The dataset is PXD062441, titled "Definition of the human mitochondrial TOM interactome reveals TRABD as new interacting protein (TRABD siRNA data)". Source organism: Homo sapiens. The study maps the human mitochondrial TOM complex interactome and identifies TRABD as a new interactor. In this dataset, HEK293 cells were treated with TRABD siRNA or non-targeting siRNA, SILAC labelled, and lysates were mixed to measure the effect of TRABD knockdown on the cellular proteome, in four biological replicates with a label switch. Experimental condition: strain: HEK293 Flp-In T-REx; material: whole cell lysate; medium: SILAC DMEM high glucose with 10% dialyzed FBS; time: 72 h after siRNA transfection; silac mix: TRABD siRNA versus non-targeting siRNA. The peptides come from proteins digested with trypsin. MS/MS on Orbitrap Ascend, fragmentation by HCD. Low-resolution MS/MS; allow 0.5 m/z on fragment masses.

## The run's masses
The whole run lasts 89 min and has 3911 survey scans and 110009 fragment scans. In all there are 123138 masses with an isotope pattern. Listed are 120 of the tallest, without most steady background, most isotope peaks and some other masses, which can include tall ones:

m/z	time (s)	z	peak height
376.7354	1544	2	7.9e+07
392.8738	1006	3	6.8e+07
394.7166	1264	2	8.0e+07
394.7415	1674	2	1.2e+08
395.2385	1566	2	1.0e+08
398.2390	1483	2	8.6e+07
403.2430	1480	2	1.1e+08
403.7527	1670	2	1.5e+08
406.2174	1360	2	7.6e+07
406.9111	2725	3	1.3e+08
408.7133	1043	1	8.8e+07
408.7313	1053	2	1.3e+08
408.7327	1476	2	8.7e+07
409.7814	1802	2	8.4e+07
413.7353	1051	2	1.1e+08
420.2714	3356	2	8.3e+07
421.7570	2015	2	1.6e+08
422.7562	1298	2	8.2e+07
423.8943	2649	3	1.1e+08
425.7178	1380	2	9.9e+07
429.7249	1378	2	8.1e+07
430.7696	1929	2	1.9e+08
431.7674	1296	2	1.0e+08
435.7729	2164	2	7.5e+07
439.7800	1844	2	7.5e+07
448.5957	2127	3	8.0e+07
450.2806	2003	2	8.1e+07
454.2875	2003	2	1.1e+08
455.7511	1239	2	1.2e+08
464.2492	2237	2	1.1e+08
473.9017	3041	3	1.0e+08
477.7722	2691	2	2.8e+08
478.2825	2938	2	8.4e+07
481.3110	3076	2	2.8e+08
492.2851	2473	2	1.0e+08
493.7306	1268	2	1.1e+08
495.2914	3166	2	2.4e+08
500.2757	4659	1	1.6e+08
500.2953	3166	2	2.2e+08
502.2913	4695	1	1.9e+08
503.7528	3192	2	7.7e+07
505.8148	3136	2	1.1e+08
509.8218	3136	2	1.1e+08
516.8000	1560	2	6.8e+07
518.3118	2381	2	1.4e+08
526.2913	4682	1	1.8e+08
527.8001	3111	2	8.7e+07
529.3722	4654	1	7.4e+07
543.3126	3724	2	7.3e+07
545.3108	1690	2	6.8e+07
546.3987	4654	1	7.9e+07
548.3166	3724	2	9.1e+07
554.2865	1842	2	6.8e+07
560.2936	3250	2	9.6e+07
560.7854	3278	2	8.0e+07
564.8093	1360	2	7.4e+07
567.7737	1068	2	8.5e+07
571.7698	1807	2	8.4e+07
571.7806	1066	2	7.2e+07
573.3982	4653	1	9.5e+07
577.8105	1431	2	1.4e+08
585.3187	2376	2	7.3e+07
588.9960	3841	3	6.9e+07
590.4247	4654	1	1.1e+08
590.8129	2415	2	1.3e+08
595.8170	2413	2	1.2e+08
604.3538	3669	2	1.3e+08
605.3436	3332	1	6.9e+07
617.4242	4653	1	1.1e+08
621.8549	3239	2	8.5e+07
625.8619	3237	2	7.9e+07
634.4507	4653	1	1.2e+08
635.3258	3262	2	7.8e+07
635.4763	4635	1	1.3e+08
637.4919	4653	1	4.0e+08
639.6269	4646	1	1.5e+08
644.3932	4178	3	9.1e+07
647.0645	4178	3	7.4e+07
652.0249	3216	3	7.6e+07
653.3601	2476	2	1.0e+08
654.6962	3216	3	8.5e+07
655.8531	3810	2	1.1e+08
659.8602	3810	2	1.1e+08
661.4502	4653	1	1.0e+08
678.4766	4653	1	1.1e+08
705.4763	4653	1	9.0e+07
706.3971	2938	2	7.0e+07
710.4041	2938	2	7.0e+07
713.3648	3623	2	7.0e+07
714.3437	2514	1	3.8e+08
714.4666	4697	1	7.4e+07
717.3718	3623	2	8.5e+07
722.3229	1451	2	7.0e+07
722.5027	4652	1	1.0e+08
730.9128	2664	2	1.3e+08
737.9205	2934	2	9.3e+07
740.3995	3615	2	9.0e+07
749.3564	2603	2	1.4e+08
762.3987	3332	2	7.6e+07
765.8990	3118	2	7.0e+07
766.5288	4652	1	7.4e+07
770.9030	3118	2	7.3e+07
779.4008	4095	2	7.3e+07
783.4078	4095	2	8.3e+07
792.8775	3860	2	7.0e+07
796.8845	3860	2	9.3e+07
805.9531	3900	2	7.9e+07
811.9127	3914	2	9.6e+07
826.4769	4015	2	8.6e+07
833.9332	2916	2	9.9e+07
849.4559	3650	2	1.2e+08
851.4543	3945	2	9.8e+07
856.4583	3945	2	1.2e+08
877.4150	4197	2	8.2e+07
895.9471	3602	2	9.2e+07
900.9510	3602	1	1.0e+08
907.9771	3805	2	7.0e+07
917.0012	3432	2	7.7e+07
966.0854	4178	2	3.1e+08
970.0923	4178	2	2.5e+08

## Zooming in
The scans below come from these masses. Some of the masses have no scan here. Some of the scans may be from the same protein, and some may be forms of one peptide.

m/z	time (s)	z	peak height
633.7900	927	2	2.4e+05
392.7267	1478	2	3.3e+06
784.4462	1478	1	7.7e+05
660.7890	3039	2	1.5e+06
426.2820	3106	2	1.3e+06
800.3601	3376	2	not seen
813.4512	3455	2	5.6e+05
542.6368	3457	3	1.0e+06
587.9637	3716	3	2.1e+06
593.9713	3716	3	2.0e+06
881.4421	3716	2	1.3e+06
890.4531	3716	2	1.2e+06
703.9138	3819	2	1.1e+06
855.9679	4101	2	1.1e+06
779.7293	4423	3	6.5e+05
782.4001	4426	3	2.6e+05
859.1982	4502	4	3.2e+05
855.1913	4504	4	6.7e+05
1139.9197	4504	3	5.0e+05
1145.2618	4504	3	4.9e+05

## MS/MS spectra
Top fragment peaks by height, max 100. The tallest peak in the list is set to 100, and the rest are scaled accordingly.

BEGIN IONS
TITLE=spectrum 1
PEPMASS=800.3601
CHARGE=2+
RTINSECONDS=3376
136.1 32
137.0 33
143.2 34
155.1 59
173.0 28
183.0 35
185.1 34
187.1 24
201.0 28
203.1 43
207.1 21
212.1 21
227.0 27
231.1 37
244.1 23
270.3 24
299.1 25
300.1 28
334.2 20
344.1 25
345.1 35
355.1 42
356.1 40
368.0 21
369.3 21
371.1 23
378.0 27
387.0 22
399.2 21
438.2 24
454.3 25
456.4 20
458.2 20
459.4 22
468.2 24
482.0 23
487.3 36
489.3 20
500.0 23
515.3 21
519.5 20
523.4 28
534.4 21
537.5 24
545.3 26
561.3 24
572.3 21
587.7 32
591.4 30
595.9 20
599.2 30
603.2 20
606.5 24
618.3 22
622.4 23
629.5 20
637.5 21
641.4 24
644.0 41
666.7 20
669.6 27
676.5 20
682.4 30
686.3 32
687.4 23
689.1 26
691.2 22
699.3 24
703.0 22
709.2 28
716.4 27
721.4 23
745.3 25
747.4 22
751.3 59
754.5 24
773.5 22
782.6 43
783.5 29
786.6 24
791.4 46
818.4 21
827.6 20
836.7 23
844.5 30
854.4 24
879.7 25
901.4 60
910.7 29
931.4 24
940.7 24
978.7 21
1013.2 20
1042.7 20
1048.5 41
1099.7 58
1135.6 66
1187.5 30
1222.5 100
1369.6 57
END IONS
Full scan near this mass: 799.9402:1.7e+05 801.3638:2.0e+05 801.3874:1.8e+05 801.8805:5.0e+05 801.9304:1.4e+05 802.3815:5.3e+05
First choice: VMFSSFGQIEEC(cam)R(+10)
Chance of being right: 99%
Next best: none found
From: CUGBP Elav-like family member 1 (CELF1, Q92879)
Ions assigned:
y1	185.1
a2	203.1
b2	231.1
y2	345.1
b3	378.0
y4	603.2
b6 or y5-NH3	699.3
y5	716.4
y12^2	751.3
p-H2O^2	791.4
y6	844.5
y7	901.4
y8	1048.5
y9	1135.6
y10	1222.5
y11	1369.6

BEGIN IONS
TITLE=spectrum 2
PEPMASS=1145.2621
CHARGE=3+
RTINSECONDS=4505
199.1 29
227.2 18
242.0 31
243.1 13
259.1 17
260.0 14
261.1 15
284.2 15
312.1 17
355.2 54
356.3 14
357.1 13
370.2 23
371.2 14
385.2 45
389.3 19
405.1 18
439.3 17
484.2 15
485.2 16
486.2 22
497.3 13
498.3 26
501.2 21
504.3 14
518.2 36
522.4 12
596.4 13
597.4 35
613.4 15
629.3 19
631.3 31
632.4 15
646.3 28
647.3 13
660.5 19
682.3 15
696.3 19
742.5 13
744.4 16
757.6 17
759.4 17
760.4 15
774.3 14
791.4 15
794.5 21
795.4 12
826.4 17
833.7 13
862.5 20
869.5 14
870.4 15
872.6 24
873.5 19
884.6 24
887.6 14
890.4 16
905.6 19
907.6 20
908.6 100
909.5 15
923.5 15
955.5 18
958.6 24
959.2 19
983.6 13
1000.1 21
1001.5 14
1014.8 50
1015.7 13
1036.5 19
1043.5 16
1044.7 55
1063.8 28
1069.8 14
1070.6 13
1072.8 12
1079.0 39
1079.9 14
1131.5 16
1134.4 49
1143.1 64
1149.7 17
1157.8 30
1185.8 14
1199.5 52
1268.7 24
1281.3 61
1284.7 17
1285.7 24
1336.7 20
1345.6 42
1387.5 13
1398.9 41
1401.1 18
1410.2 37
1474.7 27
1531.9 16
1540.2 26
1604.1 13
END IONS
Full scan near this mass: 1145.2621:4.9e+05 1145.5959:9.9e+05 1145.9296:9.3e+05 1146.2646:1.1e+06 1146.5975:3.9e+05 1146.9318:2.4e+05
First choice: ILQMEEEYIQQLC(cam)EDIIQLK(+8)PDVVITEK(+8)
Chance of being right: 99%
Next best: none found
From: T-complex protein 1 subunit gamma (CCT3, P49368)
Ions assigned:
b2	227.2
y2	284.2
b3	355.2
b3+i	356.3
y3	385.2
y4	498.3
y5	597.4
y6	696.3
b6	744.4
y8	908.6
y8+i	909.5
y16^2	958.6
y17^2	1014.8
b8	1036.5
y9	1044.7
y18^2	1079.0
b9-H2O	1131.5
y19^2	1143.1
b9	1149.7
y10	1157.8
y20^2	1199.5
y11-NH3	1268.7
y21^2	1281.3
y11	1285.7
y22^2	1345.6
y12	1398.9
y23^2	1410.2
y24^2	1474.7
y25^2	1540.2

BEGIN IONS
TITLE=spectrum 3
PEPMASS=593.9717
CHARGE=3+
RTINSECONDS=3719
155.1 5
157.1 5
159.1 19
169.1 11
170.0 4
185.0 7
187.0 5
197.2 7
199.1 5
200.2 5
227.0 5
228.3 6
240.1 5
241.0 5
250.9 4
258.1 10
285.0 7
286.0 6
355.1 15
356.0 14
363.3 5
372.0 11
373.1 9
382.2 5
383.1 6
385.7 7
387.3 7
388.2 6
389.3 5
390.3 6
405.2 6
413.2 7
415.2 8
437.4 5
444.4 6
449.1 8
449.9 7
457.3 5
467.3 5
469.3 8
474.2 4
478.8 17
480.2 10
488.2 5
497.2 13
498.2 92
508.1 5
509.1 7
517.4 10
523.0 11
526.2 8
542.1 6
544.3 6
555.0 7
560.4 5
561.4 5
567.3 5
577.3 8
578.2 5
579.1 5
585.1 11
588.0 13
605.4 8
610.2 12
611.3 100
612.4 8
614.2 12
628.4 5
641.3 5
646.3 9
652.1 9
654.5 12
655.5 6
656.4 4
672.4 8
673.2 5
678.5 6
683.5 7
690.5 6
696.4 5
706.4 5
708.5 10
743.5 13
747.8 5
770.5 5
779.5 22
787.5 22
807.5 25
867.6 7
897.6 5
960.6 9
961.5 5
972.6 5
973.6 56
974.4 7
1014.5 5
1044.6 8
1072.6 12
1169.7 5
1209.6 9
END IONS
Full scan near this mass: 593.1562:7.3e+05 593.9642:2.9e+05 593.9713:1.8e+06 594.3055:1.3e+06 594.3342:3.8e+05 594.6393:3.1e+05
First choice: R(+10)TDDIPVWDQEFLK(+8)
Chance of being right: 99%
Next best: none found
From: S-phase kinase-associated protein 1 (SKP1, P63208)
Ions assigned:
y1	155.1
imm(W)	159.1
y3	415.2
b4-H2O	480.2
b8^2	497.2
b4	498.2
y4	544.3
b9^2	555.0
p-H2O^3	588.0
b5	611.3
b5+i	612.4
y5-H2O	654.5
y5	672.4
b11^2	683.5
b6	708.5
y6	787.5
b7 or y13^2	807.5
y7	973.6
y8	1072.6
y9	1169.7

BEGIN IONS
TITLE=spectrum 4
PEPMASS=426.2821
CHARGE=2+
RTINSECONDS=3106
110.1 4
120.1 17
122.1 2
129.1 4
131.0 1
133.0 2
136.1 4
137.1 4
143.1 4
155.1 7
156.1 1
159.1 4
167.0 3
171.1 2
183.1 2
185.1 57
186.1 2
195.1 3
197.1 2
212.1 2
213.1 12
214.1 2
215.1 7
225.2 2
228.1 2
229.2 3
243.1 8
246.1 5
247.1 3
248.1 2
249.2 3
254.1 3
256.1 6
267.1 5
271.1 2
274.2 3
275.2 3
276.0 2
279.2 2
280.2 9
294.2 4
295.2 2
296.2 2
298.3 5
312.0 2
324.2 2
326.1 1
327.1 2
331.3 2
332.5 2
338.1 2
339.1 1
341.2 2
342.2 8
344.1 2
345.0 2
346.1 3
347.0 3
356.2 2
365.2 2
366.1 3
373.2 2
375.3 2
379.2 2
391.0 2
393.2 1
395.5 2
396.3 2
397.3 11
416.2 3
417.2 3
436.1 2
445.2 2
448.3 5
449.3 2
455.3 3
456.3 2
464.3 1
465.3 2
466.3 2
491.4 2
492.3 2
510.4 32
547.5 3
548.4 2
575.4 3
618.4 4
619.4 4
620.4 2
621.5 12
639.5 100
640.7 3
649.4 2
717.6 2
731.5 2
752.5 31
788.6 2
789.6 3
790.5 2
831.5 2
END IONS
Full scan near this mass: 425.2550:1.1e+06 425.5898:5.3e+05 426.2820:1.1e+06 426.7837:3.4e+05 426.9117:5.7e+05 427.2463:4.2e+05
First choice: VLELVLR(+10)
Chance of being right: 99%
Next best: none found
From: Clustered mitochondria protein homolog (CLUH, O75153) (or a close relative)
Ions assigned:
y1 or a2	185.1
b2	213.1
y2-H2O	280.2
y2	298.3
b3	342.2
y3-H2O	379.2
y3	397.3
b4	455.3
y4	510.4
y5-H2O	621.5
y5	639.5
y6	752.5

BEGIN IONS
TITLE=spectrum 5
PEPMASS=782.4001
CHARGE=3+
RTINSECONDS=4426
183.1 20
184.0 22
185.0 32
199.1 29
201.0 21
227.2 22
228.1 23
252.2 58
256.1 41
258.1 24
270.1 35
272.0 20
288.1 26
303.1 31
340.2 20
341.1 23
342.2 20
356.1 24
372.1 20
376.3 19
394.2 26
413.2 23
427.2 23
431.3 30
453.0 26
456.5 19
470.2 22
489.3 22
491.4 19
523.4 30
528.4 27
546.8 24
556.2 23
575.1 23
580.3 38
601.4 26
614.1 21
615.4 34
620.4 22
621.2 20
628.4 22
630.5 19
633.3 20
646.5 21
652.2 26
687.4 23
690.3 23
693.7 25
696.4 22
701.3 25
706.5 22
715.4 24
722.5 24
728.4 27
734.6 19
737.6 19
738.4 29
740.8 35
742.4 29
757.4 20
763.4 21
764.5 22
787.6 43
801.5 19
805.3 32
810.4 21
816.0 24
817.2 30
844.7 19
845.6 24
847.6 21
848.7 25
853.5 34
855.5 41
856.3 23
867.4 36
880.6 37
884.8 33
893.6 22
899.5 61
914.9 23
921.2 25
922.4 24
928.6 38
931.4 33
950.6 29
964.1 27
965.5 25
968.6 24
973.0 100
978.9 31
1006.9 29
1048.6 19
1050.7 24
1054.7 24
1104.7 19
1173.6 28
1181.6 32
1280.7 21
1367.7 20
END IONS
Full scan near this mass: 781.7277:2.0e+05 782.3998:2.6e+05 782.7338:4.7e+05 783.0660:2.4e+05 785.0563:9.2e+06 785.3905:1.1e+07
First choice: ESALFSTELSVLHNFFSPSPK(+8)
Chance of being right: 99%
Next best: none found
From: Negative elongation factor B (NELFB, Q8WX92)
Ions assigned:
b2-H2O	199.1
y2	252.2
b3-H2O	270.1
b3	288.1
y5	523.4
y13^2	740.8
y14^2	805.3
y7	817.2
y15^2	856.3
y16^2	899.5
y8	931.4
y17^2	973.0
y10	1181.6
y11	1280.7
y12	1367.7

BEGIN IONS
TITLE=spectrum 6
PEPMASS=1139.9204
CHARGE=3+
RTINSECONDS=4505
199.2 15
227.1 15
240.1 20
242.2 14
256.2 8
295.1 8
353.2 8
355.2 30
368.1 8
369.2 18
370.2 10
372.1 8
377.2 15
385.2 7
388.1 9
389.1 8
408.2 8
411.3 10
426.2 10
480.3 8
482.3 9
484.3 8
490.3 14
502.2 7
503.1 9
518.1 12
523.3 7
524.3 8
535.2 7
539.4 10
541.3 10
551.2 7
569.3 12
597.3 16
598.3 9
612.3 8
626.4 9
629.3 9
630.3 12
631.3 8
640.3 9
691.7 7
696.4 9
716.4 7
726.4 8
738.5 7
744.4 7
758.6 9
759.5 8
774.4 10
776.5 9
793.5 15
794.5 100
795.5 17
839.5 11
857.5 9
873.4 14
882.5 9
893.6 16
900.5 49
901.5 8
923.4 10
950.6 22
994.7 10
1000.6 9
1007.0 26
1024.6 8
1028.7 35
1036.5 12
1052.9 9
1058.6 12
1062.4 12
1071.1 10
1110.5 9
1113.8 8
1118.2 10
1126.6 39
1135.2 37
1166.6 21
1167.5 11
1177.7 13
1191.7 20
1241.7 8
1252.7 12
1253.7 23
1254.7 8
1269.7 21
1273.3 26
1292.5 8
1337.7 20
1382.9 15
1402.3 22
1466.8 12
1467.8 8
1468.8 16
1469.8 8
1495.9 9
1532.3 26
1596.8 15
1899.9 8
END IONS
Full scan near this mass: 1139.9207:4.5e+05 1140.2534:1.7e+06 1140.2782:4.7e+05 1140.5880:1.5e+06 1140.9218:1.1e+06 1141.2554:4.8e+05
Against scan 2, the neutral mass is about 16.03 Da lighter. Recurring here: scan 2's b2, b3, b6 and b8. Moved by the same mass, divided by the ion's charge: scan 2's y9 to 1028.7, y11 to 1269.7, y12 to 1382.9, y16^2 to 950.6, y17^2 to 1007.0.
First choice: ILQMEEEYIQQLC(cam)EDIIQLKPDVVITEK
Chance of being right: 99%
Next best: none found
From: T-complex protein 1 subunit gamma (CCT3, P49368)
Ions assigned:
a2	199.2
b2	227.1
b3	355.2
y3	377.2
y4	490.3
b5-H2O	597.3
a6	716.4
b6-H2O	726.4
b6	744.4
b7	873.4
y8-H2O	882.5
y8	900.5
y8+i	901.5
y16^2	950.6
y17^2	1007.0
y9	1028.7
b8	1036.5
y18^2	1071.1
y19^2	1135.2
y20^2	1191.7
y11-NH3	1252.7
y11	1269.7
y21^2	1273.3
y22^2	1337.7
y12	1382.9
y23^2	1402.3
y24^2	1466.8
y13	1495.9
y25^2	1532.3
y26^2	1596.8
y16	1899.9

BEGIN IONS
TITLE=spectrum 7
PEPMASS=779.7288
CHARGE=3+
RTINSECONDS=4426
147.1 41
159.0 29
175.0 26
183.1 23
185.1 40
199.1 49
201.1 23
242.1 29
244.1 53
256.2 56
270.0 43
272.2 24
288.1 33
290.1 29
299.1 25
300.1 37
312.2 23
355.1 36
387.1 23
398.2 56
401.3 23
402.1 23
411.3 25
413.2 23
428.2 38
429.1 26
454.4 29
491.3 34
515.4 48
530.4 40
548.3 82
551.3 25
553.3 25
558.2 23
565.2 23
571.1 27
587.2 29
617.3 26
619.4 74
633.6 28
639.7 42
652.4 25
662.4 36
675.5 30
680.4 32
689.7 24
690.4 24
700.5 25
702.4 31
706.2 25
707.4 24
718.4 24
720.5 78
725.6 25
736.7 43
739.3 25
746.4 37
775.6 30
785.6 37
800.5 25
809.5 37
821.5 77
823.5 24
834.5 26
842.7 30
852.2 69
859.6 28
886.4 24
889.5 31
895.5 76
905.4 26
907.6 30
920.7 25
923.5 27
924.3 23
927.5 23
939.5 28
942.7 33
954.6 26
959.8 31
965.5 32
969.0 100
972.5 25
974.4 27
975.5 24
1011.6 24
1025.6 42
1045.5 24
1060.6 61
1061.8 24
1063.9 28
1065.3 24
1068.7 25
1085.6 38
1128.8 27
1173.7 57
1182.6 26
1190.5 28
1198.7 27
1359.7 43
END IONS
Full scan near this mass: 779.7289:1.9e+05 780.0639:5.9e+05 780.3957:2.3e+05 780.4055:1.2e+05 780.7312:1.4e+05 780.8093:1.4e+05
Compared with scan 5, this peptide measures about 8.01 Da lighter. The peaks in common include scan 5's b3. Moved by the same mass: that scan's y2 to 244.1, y5 to 515.4, y7 to 809.5, y8 to 923.5, y10 to 1173.7.
First choice: ESALFSTELSVLHNFFSPSPK
Chance of being right: 99%
Next best: none found
From: Negative elongation factor B (NELFB, Q8WX92)
Ions assigned:
y1	147.1
b2-H2O	199.1
y2	244.1
b3	288.1
b4	401.3
y4-NH3	411.3
y4	428.2
y5	515.4
b5	548.3
y10^2	587.2
b6-H2O	617.3
b12^2	639.7
y6	662.4
y12^2	680.4
b7-H2O	718.4
y13^2 or y20^3	736.7
y7	809.5
y15^2	852.2
y16^2	895.5
y8-H2O	905.4
y8	923.5
y17^2	969.0
y18^2	1025.6
y9	1060.6
y9+i	1061.8
y10	1173.7
y12	1359.7

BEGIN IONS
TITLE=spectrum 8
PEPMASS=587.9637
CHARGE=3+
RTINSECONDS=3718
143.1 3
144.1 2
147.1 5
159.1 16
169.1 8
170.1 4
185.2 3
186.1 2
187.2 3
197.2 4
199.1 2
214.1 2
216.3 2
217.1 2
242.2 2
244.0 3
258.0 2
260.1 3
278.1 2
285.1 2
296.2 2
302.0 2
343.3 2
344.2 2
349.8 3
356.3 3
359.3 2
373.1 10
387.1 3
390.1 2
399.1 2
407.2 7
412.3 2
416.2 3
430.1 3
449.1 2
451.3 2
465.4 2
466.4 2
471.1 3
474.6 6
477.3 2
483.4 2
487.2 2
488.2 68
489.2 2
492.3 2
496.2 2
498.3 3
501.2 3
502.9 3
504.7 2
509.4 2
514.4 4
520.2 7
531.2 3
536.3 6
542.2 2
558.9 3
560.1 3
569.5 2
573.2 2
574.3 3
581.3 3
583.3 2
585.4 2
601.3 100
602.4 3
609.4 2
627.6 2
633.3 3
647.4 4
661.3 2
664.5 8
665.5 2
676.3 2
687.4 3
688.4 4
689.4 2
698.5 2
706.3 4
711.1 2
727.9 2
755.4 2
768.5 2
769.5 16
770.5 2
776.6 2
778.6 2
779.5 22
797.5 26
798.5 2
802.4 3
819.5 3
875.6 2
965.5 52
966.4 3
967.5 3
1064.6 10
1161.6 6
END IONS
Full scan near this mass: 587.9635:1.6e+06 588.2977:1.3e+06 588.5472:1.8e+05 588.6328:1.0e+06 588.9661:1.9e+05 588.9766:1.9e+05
First choice: RTDDIPVWDQEFLK
Chance of being right: 99%
Next best: none found
From: S-phase kinase-associated protein 1 (SKP1, P63208)
Ions assigned:
y1	147.1
imm(W)	159.1
y2-H2O	242.2
y2	260.1
b3	373.1
y3	407.2
b4	488.2
b4+i	489.2
y4	536.3
y9^2	581.3
b5	601.3
b5+i	602.4
y5-NH3	647.4
y5	664.5
y5+i	665.5
b6	698.5
y6	779.5
b7	797.5
b7+i	798.5
y7	965.5
y7+i	966.4
y8	1064.6
y9	1161.6

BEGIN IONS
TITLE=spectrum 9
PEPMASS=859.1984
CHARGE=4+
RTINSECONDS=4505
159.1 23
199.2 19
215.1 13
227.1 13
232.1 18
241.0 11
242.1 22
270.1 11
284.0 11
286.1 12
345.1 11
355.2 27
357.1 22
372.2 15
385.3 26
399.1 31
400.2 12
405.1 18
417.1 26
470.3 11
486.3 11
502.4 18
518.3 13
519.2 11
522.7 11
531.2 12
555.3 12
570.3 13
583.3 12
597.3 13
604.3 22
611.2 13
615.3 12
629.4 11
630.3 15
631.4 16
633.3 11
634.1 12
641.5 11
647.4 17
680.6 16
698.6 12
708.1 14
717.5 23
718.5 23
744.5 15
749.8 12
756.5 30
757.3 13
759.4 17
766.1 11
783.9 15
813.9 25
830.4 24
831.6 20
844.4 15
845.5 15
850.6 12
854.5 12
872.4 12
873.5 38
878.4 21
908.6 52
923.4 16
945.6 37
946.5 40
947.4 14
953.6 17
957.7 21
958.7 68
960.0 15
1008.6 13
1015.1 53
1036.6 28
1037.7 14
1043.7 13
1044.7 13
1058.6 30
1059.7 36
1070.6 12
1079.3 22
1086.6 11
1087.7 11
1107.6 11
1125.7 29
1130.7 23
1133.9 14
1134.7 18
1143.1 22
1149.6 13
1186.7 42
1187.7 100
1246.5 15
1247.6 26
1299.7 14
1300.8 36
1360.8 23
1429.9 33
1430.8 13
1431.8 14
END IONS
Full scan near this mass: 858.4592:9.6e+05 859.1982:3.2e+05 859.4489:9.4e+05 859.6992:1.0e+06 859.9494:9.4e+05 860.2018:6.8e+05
The same neutral mass as scan 2, in a different charge state and at about the same time. The peaks in common include scan 2's b9, y2, y3, y8, y9, y16^2, y17^2 and y18^2.
First choice: ILQMEEEYIQQLC(cam)EDIIQLK(+8)PDVVITEK(+8)
Chance of being right: 99%
Next best: none found
From: T-complex protein 1 subunit gamma (CCT3, P49368)
Ions assigned:
a2	199.2
b2	227.1
y2	284.0
b3	355.2
y3	385.3
b4	486.3
y5 or b5-H2O	597.3
b5	615.3
b6	744.5
b7	873.5
y8	908.6
y16^2	958.7
y17^2	1015.1
b8	1036.6
b8+i	1037.7
y9	1044.7
y18^2	1079.3
b9	1149.6
b19-H2O^2	1186.7

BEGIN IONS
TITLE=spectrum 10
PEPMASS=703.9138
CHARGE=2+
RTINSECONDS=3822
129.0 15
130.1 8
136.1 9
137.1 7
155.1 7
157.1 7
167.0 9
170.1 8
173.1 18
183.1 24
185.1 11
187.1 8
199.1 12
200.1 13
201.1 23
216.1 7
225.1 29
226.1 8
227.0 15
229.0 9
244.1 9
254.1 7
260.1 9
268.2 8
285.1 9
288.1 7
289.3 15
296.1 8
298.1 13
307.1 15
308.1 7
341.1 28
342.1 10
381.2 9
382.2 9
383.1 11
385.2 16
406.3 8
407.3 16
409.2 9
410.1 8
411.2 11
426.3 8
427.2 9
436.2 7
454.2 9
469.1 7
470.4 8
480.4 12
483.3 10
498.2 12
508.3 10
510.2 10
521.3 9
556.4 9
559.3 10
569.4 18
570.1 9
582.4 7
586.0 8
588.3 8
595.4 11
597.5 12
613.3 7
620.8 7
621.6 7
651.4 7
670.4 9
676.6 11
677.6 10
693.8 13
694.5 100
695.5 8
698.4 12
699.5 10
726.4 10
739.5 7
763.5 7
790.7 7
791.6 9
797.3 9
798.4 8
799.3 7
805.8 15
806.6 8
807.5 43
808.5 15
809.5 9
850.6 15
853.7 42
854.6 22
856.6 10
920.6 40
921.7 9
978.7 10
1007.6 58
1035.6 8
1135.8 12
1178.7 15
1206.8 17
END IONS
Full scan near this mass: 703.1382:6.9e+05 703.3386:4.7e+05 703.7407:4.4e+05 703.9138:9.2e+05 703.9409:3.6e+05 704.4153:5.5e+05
First choice: VTAQSIIPGILER(+10)
Chance of being right: 99%
Next best: none found
From: Clustered mitochondria protein homolog (CLUH, O75153)
Ions assigned:
a2	173.1
b2-H2O	183.1
y1	185.1
b2	201.1
a3	244.1
b3-H2O	254.1
y2-H2O	296.1
b4-NH3	383.1
y3	427.2
b5-H2O	469.1
b5-NH3	470.4
b6-H2O	582.4
y5	597.5
y6	694.5
y7-NH3	790.7
y7	807.5
y7+i	808.5
y8	920.6
y8+i	921.7
y9	1007.6
y10	1135.8
y11	1206.8

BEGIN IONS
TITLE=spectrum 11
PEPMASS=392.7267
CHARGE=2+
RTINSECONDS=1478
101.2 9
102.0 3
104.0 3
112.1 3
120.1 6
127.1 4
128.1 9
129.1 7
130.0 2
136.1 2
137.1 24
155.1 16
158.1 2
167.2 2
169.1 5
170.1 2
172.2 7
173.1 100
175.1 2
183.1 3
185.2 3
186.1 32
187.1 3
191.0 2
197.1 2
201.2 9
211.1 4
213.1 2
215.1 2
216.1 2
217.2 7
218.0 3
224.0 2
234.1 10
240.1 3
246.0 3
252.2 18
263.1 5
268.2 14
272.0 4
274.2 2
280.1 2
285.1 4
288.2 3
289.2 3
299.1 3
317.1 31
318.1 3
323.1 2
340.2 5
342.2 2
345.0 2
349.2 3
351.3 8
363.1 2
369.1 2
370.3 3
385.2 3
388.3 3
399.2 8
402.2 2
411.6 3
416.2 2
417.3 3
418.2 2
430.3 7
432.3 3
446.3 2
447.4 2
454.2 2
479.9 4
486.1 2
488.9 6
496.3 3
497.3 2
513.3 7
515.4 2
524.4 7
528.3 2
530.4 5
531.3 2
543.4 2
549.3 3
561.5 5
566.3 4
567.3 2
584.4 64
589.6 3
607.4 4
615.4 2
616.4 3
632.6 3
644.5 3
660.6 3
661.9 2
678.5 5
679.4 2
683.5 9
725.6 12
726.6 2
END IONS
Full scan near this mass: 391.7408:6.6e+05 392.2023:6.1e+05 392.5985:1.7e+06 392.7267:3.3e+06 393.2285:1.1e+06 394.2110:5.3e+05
First choice: TVANMIK(+8)
Chance of being right: 99%
Next best: none found
From: S-phase kinase-associated protein 1 (SKP1, P63208)
Ions assigned:
imm(M)	104.0
y1-H2O	137.1
y1	155.1
a2	173.1
b2	201.2
y2	268.2
b4-NH3	369.1
y3	399.2
y4	513.3
y5	584.4
y6	683.5

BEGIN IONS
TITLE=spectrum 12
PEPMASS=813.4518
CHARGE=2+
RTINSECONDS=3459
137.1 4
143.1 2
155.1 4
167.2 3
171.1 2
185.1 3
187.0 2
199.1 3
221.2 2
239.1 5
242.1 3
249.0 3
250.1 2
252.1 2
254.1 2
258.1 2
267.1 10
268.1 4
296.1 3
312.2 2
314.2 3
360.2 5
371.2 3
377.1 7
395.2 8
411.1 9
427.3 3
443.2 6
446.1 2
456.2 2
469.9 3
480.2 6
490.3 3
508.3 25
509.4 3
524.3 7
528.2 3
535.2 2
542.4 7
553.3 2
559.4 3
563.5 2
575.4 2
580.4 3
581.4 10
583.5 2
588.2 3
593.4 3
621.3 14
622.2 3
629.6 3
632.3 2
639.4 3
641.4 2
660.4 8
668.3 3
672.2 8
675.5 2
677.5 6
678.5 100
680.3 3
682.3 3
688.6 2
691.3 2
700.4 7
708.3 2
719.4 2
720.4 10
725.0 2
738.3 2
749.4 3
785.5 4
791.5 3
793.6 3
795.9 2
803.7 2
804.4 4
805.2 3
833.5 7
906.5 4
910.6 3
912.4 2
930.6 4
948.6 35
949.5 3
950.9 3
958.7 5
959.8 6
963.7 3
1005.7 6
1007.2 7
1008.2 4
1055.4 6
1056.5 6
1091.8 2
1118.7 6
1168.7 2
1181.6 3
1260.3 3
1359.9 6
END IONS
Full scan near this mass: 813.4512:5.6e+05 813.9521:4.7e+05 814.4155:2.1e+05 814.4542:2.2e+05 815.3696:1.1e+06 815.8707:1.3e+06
First choice: HEQILVLDPPTDLK(+8)
Chance of being right: 99%
Next best: none found
From: Vesicle-associated membrane protein-associated protein A (VAPA, Q9P0L0)
Ions assigned:
y1	155.1
a2	239.1
b2	267.1
b3	395.2
a4	480.2
b4-H2O	490.3
b4	508.3
b4+i	509.4
y5	581.4
a5	593.4
b5	621.3
b5+i	622.2
y6	678.5
b6	720.4
b7	833.5
y8	906.5
b8-H2O	930.6
b8	948.6
b8+i	949.5
y9	1005.7
y10	1118.7
y12	1359.9

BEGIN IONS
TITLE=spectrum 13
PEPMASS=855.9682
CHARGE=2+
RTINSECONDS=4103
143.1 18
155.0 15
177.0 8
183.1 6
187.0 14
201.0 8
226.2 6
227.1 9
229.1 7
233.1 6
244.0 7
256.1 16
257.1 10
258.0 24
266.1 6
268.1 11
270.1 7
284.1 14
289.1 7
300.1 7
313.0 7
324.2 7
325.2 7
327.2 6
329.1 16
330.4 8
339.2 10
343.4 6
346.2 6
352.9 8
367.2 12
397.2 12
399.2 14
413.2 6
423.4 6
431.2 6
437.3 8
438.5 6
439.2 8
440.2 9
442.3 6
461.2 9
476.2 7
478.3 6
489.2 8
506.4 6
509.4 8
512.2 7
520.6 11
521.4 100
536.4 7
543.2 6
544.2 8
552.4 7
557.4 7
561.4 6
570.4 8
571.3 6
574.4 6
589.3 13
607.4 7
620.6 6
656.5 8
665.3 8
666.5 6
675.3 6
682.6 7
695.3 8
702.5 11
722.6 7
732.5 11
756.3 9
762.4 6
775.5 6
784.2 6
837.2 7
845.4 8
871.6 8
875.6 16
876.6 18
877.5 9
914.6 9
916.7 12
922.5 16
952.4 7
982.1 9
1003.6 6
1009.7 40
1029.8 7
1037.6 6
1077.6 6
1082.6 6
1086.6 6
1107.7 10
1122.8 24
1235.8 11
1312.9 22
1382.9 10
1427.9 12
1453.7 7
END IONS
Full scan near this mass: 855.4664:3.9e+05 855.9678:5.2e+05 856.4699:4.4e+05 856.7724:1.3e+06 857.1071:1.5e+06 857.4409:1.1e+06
First choice: DAAAFLLSC(cam)QIPGLVK(+8)
Chance of being right: 99%
Next best: none found
From: Clustered mitochondria protein homolog (CLUH, O75153)
Ions assigned:
y1	155.0
b2	187.0
b3	258.0
b4	329.1
y3	367.2
b5	476.2
y5	521.4
a6	561.4
b6	589.3
b7	702.5
y7	762.4
y8	922.5
y9	1009.7
b10	1077.6
y10	1122.8
y11	1235.8
y12	1382.9
y13	1453.7

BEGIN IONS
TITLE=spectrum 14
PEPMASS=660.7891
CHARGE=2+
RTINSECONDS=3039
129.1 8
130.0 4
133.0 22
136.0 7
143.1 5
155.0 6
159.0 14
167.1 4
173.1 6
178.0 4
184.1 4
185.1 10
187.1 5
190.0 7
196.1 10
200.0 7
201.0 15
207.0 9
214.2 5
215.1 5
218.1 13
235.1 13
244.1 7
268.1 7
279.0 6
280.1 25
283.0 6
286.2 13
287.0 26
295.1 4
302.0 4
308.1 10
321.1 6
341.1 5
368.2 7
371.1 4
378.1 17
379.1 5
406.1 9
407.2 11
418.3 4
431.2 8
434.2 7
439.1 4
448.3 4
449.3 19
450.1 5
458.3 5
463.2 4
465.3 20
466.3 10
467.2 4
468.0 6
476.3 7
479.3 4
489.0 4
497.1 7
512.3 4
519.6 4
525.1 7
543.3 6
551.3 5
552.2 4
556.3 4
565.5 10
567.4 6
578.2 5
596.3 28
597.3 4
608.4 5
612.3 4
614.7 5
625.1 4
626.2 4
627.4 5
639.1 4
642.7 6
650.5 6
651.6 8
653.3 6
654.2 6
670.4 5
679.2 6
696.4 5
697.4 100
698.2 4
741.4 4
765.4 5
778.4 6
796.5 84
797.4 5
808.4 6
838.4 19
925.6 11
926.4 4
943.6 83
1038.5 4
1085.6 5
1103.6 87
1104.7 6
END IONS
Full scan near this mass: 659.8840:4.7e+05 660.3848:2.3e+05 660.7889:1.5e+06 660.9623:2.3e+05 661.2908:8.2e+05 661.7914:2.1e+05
First choice: GC(cam)C(cam)FVTFYTR(+10)
Chance of being right: 99%
Next best: none found
From: CUGBP Elav-like family member 1 (CELF1, Q92879) (or a close relative)
Ions assigned:
imm(Y)	136.0
y1	185.1
a2	190.0
b2-H2O	200.0
b2	218.1
y2	286.2
b3	378.1
b3+i	379.1
y3	449.3
y3+i	450.1
a4	497.1
b4	525.1
y4	596.3
y4+i	597.3
y5	697.4
y5+i	698.2
y6-H2O	778.4
y6	796.5
y6+i	797.4
y7-H2O	925.6
y7	943.6
y8	1103.6
y8+i	1104.7

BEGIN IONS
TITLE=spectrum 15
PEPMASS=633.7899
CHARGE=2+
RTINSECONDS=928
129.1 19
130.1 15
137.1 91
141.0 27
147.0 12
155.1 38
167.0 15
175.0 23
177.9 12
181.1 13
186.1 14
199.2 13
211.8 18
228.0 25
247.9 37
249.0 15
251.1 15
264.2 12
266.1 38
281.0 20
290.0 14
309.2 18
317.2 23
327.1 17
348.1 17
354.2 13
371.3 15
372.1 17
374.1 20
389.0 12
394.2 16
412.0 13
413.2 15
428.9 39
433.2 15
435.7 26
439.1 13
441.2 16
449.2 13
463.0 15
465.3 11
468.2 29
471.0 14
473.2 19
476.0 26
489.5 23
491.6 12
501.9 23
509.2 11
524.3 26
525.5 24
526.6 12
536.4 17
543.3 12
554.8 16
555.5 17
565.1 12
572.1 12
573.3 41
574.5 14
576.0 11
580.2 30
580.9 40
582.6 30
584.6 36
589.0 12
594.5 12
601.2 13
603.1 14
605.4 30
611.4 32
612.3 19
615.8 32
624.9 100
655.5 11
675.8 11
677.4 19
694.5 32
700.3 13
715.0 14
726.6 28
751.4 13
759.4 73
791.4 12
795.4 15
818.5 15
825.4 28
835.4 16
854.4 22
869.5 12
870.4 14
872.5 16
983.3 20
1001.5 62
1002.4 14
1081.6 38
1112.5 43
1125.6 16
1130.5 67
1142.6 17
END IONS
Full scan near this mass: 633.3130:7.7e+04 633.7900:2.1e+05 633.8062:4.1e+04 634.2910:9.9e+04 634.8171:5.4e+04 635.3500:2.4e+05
First choice: K(+8)ENQWC(cam)EEK(+8)
Chance of being right: 99%
Next best: none found
From: S-phase kinase-associated protein 1 (SKP1, P63208)
Ions assigned:
y1-H2O	137.1
y1	155.1
b2	266.1
y3	413.2
y4	573.3
p-H2O^2	624.9
b5-NH3	677.4
b5	694.5
y5	759.4
b6	854.4
y6-NH3	870.4
y7	1001.5
y7+i	1002.4
b8	1112.5
y8	1130.5

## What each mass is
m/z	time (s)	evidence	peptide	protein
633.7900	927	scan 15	K(+8)ENQWC(cam)EEK(+8)	SKP1
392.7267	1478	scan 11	TVANMIK(+8)	SKP1
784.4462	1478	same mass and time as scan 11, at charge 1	TVANMIK(+8)	SKP1
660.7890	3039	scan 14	GC(cam)C(cam)FVTFYTR(+10)	CELF1 (or a close relative)
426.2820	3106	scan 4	VLELVLR(+10)	CLUH (or a close relative)
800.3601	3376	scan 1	VMFSSFGQIEEC(cam)R(+10)	CELF1
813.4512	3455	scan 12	HEQILVLDPPTDLK(+8)	VAPA
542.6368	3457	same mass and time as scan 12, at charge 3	HEQILVLDPPTDLK(+8)	VAPA
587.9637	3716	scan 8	RTDDIPVWDQEFLK	SKP1
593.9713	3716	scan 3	R(+10)TDDIPVWDQEFLK(+8)	SKP1
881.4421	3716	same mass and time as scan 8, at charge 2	RTDDIPVWDQEFLK	SKP1
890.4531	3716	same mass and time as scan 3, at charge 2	R(+10)TDDIPVWDQEFLK(+8)	SKP1
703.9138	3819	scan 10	VTAQSIIPGILER(+10)	CLUH
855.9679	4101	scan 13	DAAAFLLSC(cam)QIPGLVK(+8)	CLUH
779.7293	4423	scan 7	ESALFSTELSVLHNFFSPSPK	NELFB
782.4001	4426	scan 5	ESALFSTELSVLHNFFSPSPK(+8)	NELFB
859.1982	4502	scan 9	ILQMEEEYIQQLC(cam)EDIIQLK(+8)PDVVITEK(+8)	CCT3
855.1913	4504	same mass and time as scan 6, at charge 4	ILQMEEEYIQQLC(cam)EDIIQLKPDVVITEK	CCT3
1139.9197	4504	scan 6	ILQMEEEYIQQLC(cam)EDIIQLKPDVVITEK	CCT3
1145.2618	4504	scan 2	ILQMEEEYIQQLC(cam)EDIIQLK(+8)PDVVITEK(+8)	CCT3

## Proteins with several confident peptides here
- Scans 1 and 14: 2 peptides of CUGBP Elav-like family member 1 (CELF1, Q92879). These scans cover residues 60-69 and 126-138 of its 486 residues. 1 of the peptides could also come from a close relative.
- Scans 3, 8, 11 and 15: 3 peptides of S-phase kinase-associated protein 1 (SKP1, P63208). These scans cover residues 81-94, 122-128 and 155-163 of its 163 residues.
- Scans 4, 10 and 13: 3 peptides of Clustered mitochondria protein homolog (CLUH, O75153). These scans cover residues 482-494, 745-760 and 792-798 of its 1309 residues. 1 of the peptides could also come from a close relative.